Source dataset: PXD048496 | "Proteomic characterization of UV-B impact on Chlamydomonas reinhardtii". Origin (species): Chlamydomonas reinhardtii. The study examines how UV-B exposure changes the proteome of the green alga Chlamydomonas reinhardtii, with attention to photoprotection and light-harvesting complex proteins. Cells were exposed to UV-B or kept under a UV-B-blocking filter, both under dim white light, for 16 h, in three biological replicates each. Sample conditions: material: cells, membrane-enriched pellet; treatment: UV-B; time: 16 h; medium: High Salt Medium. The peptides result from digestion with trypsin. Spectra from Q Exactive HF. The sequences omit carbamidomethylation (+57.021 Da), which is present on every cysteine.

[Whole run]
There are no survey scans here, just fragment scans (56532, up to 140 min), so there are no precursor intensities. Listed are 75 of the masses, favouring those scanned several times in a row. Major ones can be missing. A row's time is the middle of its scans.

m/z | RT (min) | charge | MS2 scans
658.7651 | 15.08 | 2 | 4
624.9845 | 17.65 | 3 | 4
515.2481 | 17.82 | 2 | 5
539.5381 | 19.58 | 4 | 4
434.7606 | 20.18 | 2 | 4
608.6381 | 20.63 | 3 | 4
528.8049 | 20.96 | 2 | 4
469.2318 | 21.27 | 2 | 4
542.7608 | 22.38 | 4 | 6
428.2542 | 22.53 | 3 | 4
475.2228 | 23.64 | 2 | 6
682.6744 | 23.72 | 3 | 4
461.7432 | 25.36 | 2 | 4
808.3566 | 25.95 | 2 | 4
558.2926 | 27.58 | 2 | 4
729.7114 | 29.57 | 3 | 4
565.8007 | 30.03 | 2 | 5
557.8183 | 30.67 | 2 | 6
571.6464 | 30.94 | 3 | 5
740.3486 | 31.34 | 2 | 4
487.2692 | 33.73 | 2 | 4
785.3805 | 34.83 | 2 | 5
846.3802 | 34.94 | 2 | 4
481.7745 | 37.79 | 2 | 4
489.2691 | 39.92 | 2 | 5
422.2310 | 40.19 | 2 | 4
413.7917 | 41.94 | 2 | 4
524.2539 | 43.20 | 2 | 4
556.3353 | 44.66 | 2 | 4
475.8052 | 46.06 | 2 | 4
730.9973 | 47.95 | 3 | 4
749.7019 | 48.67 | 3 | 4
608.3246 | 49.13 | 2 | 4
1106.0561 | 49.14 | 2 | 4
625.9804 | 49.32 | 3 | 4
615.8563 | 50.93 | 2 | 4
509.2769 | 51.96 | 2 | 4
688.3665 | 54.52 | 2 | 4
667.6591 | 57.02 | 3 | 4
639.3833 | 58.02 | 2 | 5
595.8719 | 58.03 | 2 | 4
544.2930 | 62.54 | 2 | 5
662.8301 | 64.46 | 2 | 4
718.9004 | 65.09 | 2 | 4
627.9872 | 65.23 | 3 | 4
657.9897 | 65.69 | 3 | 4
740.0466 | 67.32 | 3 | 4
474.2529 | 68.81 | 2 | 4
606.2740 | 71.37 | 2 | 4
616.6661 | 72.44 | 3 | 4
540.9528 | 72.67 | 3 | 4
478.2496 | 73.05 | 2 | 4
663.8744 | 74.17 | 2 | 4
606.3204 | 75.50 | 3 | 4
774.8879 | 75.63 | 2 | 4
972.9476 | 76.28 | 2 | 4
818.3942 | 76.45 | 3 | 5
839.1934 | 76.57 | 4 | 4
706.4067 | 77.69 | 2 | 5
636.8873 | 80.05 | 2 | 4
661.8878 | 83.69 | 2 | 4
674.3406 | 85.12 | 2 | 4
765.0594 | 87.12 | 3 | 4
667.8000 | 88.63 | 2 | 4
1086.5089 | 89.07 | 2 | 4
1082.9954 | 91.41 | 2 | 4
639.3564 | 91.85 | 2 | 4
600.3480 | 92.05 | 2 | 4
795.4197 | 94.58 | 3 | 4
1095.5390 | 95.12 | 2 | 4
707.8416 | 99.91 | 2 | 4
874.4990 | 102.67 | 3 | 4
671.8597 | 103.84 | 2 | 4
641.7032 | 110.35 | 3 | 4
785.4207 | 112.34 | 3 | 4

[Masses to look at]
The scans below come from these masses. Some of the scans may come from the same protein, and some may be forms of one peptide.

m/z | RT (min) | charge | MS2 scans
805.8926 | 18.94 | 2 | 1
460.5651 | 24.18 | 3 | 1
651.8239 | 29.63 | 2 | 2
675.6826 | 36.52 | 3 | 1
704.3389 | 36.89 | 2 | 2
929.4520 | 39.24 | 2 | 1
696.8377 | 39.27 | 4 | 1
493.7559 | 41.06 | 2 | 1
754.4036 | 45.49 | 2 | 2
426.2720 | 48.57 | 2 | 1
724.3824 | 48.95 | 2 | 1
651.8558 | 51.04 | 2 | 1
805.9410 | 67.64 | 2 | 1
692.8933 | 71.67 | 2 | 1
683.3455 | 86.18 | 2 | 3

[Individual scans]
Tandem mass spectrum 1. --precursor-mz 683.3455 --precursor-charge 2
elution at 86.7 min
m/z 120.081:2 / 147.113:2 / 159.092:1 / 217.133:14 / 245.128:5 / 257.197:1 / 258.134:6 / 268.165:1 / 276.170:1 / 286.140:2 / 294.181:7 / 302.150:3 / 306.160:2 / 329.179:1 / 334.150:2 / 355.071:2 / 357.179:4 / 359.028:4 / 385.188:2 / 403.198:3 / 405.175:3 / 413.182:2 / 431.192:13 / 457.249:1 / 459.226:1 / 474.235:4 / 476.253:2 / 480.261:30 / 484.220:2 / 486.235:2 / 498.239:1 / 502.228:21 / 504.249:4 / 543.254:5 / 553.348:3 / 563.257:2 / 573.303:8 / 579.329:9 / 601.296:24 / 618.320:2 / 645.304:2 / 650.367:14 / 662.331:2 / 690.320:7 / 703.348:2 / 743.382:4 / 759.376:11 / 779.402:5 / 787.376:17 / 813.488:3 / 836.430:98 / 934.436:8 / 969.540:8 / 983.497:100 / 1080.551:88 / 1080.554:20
Best candidate: not identified

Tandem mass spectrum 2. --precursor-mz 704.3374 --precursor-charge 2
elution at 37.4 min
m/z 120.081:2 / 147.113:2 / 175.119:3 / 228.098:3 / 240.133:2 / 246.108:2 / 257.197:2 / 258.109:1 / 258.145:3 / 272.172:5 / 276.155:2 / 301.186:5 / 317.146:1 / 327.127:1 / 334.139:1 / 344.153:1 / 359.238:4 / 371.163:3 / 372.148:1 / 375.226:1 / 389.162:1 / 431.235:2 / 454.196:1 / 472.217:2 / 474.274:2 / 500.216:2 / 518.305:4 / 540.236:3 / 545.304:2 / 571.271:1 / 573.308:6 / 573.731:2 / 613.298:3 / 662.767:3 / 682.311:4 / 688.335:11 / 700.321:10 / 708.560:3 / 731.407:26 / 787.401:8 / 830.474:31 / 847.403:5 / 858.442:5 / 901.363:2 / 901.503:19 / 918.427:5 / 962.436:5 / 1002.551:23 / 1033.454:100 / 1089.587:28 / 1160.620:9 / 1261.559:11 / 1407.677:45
Best candidate: (fo)-RADELSFADVEK (likely)
Peak labels:
120.081 → Imm-F
147.113 → y1+
258.145 → y2-H2O+
276.155 → y2+
334.139 → int(FAD)
371.163 → b3+
375.226 → y3+
472.217 → a4+
500.216 → b4+
613.298 → b5+
682.311 → b6-H2O+
700.321 → b6+
847.403 → b7+
918.427 → b8+
1033.454 → b9+
1261.559 → b11+
1407.677 → p+

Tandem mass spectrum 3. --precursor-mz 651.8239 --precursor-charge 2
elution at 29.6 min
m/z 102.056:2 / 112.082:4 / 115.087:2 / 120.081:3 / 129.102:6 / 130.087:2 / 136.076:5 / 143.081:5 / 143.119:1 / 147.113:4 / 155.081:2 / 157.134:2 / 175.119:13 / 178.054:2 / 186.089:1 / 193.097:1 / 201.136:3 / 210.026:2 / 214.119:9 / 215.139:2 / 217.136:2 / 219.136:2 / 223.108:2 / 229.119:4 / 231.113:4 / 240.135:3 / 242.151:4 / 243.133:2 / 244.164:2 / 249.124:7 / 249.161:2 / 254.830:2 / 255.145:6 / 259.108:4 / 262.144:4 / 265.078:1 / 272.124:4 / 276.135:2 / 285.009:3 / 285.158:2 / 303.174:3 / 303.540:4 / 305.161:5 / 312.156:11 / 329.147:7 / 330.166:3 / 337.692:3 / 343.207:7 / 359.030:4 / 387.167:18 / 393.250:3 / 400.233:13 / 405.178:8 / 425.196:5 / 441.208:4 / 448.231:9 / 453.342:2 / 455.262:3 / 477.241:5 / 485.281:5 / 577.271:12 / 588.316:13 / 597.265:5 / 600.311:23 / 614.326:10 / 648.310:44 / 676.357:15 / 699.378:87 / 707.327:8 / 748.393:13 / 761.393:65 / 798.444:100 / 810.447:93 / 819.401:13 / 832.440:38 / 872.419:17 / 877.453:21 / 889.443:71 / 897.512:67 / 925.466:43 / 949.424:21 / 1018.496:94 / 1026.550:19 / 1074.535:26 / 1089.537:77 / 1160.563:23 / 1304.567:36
Best candidate: AAAAEQLAEWSR (confident)
Peak labels:
102.056 → Imm-E
115.087 → a2+
143.081 → b2+
175.119 → y1+
214.119 → b3+
272.124 → int(AAE)
285.158 → b4+
329.147 → int(AEQ)
387.167 → int(AEW)
448.231 → y3+
577.271 → y4+
648.310 → y5+
761.393 → y6+
872.419 → y7-NH3+
889.443 → y7+
1018.496 → y8+
1089.537 → y9+
1160.563 → y10+
Likely also present: EFQVVVAEGAPR, charge 2, m/z 651.35; its peaks: y3+ 343.207, y4+ 400.233, b3+ 405.178, y6+ 600.311, y7+ 699.378, y8+ 798.444, y9+ 897.512

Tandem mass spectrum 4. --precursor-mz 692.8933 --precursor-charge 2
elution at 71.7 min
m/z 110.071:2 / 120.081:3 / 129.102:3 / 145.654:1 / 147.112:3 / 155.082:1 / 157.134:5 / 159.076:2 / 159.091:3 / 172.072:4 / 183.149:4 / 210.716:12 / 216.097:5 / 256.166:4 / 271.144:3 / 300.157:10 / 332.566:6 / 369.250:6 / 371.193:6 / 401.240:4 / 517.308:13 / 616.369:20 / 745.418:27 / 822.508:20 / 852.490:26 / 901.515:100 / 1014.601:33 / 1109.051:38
Best candidate: ALADLGVEVLTGAR (probable)
Peak labels:
157.134 → a2+
159.076 → int(TG)
256.166 → b3+
300.157 → int(LAD)
371.193 → b4+
517.308 → y5+
616.369 → y6+
745.418 → y7+
901.515 → y9+
1014.601 → y10+

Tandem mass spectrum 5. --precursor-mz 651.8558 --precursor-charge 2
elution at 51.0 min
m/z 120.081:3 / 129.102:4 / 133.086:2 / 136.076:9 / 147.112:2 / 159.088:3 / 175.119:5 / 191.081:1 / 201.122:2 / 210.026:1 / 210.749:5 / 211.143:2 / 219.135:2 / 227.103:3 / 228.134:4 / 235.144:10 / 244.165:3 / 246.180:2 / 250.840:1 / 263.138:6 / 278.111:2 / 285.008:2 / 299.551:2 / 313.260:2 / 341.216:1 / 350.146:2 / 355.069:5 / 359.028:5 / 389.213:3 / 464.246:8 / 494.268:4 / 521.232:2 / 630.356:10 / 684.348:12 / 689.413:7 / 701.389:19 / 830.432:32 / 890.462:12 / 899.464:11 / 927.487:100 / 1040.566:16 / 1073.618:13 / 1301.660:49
Best candidate: YVLPEAGGDLLR (confident)
Peak labels:
136.076 → Imm-Y
175.119 → y1+
211.143 → int(LP)
227.103 → int(PE)
235.144 → a2+
263.138 → b2+
464.246 → y9++
630.356 → y6+
701.389 → y7+
830.432 → y8+
927.487 → y9+
1040.566 → y10+

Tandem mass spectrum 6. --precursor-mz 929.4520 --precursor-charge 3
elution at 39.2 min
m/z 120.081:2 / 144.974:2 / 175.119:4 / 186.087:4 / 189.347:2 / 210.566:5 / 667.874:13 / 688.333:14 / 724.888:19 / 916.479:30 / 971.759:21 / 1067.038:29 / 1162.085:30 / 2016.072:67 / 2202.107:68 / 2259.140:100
Best candidate: ANFEGADM(ox)TNAVVDRVDFTNANLKR via the M+2 peak (possible)
Peak labels:
120.081 → Imm-F
175.119 → y1+
186.087 → b2+
724.888 → y12++
916.479 → y16++
1162.085 → y21++
2016.072 → y18-CH4SO+
2259.140 → y21-CH4SO+

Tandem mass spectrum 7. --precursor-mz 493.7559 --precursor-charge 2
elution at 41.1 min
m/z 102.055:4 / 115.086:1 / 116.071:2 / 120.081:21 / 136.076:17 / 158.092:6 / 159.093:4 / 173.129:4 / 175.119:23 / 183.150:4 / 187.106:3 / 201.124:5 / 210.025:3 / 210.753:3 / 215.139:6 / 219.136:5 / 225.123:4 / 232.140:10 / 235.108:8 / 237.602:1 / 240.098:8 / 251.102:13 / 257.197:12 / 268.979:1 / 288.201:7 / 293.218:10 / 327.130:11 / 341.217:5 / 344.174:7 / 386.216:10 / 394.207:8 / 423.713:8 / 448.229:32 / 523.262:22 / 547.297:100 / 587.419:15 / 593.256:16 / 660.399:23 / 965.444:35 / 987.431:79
Best candidate: (pyro)-QQSIVSWR (probable)
Peak labels:
158.092 → y1-NH3+
159.093 → Imm-W
175.119 → y1+
240.098 → b2+
327.130 → b3+
344.174 → y2-NH3+
448.229 → y3+
547.297 → y4+

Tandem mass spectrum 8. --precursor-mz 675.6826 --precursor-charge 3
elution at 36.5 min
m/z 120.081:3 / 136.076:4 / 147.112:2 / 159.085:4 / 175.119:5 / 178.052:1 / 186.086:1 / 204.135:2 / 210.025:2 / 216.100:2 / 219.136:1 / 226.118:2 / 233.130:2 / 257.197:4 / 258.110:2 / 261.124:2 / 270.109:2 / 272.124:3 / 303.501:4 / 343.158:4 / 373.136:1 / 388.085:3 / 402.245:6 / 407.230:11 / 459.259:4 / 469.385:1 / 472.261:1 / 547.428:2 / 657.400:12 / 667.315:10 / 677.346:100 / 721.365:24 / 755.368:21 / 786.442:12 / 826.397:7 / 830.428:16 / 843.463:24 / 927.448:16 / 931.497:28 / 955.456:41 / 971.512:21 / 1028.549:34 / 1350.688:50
Best candidate: RPTGDVEAEVGAGEAAIAVGR (probable)
Peak labels:
175.119 → y1+
186.086 → int(GAG)
272.124 → int(GDV)
402.245 → y4+
657.400 → y7+
755.368 → b7+
786.442 → y8+
826.397 → b8+
843.463 → y9+
927.448 → a9+
955.456 → b9+
971.512 → y11+

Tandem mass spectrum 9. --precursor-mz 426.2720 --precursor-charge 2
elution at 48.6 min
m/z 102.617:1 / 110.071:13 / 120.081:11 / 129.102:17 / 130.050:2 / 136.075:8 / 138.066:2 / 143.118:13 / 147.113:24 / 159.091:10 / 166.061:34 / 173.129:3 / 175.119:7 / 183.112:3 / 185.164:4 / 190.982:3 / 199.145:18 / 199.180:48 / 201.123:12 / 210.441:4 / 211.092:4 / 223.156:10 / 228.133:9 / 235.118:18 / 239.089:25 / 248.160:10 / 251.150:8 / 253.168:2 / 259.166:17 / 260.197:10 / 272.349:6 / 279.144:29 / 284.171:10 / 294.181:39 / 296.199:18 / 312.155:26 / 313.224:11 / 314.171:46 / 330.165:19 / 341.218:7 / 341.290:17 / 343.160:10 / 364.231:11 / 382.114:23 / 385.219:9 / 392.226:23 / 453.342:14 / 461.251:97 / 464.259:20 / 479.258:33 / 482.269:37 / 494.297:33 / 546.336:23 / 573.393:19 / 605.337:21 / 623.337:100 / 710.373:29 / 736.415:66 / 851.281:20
Best candidate: (fo)-HILSLIK (probable)
Peak labels:
110.071 → Imm-H
129.102 → y1-H2O+
138.066 → a1+
147.113 → y1+
166.061 → b1+
251.150 → a2+
260.197 → y2+
279.144 → b2+
364.231 → a3+
392.226 → b3+
461.251 → b4-H2O+
479.258 → b4+
573.393 → y5+

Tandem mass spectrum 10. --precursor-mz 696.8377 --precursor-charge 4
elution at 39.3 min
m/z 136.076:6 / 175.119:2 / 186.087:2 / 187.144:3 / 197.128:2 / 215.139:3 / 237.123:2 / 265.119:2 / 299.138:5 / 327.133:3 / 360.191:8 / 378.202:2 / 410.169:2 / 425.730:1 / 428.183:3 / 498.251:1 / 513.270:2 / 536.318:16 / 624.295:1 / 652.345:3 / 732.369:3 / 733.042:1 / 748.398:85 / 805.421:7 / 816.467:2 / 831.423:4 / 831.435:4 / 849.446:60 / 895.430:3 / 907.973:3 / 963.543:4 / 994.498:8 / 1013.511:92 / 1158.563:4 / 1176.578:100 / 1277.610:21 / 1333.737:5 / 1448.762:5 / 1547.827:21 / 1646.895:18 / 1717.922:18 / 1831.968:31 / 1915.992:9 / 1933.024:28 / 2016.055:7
Best candidate: ANFEGADM(ox)TNAVVDRVDFTNANLKR (confident)
Peak labels:
175.119 → y1+
186.087 → b2+
360.191 → y9+++
732.369 → y19+++
816.467 → y7+
907.973 → y16-NH3++
963.543 → y8+
1333.737 → y11+
1448.762 → y12+
1547.827 → y13+
1646.895 → y14+
1717.922 → y15+
1831.968 → y16+
1915.992 → y17-NH3+
1933.024 → y17+
2016.055 → y18-CH4SO+
Likely also present: LTYYTPDYVVR, charge 2, m/z 695.36; its peaks: b2+ 215.139, b3+ 378.202, y4+ 536.318, y6+ 748.398, y7+ 849.446

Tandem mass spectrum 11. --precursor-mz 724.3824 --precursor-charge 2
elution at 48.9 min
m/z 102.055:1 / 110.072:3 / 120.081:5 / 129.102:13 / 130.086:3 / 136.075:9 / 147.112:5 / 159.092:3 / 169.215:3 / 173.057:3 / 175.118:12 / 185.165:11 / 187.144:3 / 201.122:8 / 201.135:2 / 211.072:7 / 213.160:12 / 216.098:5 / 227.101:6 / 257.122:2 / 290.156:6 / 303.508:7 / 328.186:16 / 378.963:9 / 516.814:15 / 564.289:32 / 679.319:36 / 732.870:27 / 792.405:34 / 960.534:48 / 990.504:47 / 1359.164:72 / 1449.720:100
Best candidate: LVDINTIDGFQGR (confident)
Peak labels:
120.081 → Imm-F
175.118 → y1+
185.165 → a2+
213.160 → b2+
328.186 → b3+
564.289 → y5+
679.319 → y6+
792.405 → y7+

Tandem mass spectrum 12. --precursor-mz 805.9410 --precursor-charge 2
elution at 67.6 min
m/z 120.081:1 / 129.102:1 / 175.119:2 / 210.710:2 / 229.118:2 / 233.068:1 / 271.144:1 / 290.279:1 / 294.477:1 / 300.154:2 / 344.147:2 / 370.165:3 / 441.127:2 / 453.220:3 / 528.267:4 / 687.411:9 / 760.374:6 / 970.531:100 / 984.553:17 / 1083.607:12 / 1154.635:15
Best candidate: EVDLAIPADLGTLQR (confident)
Peak labels:
175.119 → y1+
229.118 → b2+
300.154 → int(DLA)
344.147 → b3+
528.267 → b5+
687.411 → y6+
970.531 → y9+
1083.607 → y10+
1154.635 → y11+

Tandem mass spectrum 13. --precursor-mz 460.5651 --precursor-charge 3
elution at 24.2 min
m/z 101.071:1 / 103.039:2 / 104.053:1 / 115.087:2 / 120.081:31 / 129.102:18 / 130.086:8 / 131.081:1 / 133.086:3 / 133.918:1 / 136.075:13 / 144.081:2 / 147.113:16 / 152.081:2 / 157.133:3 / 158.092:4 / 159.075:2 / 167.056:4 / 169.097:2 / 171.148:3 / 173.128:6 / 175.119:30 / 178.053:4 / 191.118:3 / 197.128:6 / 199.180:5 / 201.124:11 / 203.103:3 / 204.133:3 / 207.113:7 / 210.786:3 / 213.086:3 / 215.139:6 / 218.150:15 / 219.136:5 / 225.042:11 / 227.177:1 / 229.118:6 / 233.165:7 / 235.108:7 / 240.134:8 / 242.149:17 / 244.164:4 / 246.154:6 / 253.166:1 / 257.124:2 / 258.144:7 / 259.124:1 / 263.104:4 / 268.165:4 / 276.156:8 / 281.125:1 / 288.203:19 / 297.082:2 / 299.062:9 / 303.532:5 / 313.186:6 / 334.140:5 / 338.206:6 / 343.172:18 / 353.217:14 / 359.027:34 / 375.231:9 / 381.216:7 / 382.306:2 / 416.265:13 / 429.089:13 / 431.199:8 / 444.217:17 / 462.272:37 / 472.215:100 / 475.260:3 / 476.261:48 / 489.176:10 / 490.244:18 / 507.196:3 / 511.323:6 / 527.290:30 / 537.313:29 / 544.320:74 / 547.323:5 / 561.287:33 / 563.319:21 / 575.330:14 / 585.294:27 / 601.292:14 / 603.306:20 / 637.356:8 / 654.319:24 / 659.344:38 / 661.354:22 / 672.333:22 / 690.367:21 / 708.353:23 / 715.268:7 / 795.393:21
Best candidate: RADELSFADVEK (confident)
Peak labels:
120.081 → Imm-F
129.102 → y1-H2O+
130.086 → y1-NH3+
147.113 → y1+
258.144 → y2-H2O+
276.156 → y2+
334.140 → int(FAD)
343.172 → b3+
375.231 → y3+
444.217 → a4+
472.215 → b4+
490.244 → y4+
561.287 → y5+
585.294 → b5+
654.319 → b6-H2O+
672.333 → b6+
708.353 → y6+
795.393 → y7+

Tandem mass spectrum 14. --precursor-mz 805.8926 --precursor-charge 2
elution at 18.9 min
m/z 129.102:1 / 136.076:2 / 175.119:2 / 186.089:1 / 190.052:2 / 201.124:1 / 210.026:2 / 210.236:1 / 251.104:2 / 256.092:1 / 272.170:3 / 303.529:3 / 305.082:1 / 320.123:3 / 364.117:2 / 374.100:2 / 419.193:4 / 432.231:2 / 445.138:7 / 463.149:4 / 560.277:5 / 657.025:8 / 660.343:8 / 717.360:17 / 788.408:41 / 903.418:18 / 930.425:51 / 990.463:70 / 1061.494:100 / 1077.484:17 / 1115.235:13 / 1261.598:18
Best candidate: VSYSLASDAGSAAGGAAR (probable)
Peak labels:
136.076 → Imm-Y
175.119 → y1+
186.089 → int(AGG)
201.124 → int(SL)
251.104 → int(SY)
419.193 → b4-H2O+
660.343 → y8+
717.360 → y9+
788.408 → y10+
903.418 → y11+
990.463 → y12+
1061.494 → y13+
1261.598 → y15+

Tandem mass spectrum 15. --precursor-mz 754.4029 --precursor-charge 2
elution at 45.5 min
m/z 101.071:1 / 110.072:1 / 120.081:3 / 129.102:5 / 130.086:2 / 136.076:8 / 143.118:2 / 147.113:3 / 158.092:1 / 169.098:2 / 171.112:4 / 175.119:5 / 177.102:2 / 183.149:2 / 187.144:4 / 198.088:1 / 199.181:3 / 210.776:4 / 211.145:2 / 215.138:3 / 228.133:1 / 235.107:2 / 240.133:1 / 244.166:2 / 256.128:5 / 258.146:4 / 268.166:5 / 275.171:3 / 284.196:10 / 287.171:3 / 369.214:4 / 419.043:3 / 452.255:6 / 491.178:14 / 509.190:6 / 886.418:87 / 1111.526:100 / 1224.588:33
Best candidate: VAILGSSVEAESFAK (probable)
Peak labels:
120.081 → Imm-F
129.102 → y1-H2O+
130.086 → y1-NH3+
143.118 → a2+
147.113 → y1+
171.112 → b2+
235.107 → int(SF)
240.133 → int(LGS-H2O)
258.146 → int(LGS)
284.196 → b3+
452.255 → y4+
1111.526 → y11+

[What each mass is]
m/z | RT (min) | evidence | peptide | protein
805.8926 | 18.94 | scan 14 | VSYSLASDAGSAAGGAAR | NDA5
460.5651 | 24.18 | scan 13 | RADELSFADVEK | dihydrolipoyllysine-residue succinyltransferase (A8ITS8)
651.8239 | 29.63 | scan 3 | AAAAEQLAEWSR | SRP54-type proteins GTP-binding domain-containing protein (A0A2K3DT85)
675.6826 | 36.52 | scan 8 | RPTGDVEAEVGAGEAAIAVGR | non-specific serine/threonine protein kinase (A8INH4)
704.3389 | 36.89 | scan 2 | (fo)-RADELSFADVEK (uncertain) | dihydrolipoyllysine-residue succinyltransferase (A8ITS8), if the peptide is right
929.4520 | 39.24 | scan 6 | ANFEGADM(ox)TNAVVDRVDFTNANLKR via the M+2 peak (uncertain) | Thylakoid lumenal 17.4 kDa protein, chloroplastic (A0A2K3DCL9), if the peptide is right
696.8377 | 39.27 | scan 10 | ANFEGADM(ox)TNAVVDRVDFTNANLKR | Thylakoid lumenal 17.4 kDa protein, chloroplastic (A0A2K3DCL9)
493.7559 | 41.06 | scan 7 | (pyro)-QQSIVSWR | Rubisco LSMT substrate-binding domain-containing protein (A0A2K3DDP1)
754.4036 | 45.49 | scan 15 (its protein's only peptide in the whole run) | VAILGSSVEAESFAK | THO complex subunit 5 (A0A2K3CPA3) (rests on one peptide)
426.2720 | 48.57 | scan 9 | (fo)-HILSLIK | Rubisco LSMT substrate-binding domain-containing protein (A0A2K3DDP1)
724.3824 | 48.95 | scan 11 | LVDINTIDGFQGR | Uncharacterized protein (A0A2K3DMX2)
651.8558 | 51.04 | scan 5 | YVLPEAGGDLLR | magnesium chelatase (A0A2K3D8F4)
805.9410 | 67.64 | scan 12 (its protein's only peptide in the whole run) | EVDLAIPADLGTLQR | Uncharacterized protein (A0A2K3DC00) (rests on one peptide)
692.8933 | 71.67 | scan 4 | ALADLGVEVLTGAR | NDA5
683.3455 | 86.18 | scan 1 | unlabelled | -

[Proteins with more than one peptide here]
- Scans 4 and 14: 2 peptides of Putative type II NADH dehydrogenase (NDA5, A6YT86). These scans cover residues 312-325 and 358-375 of its 602 residues.
- Scans 7 and 9: 2 peptides of Rubisco LSMT substrate-binding domain-containing protein (CHLRE_09g388500v5, A0A2K3DDP1). These scans cover residues 536-542 and 789-796 of its 834 residues.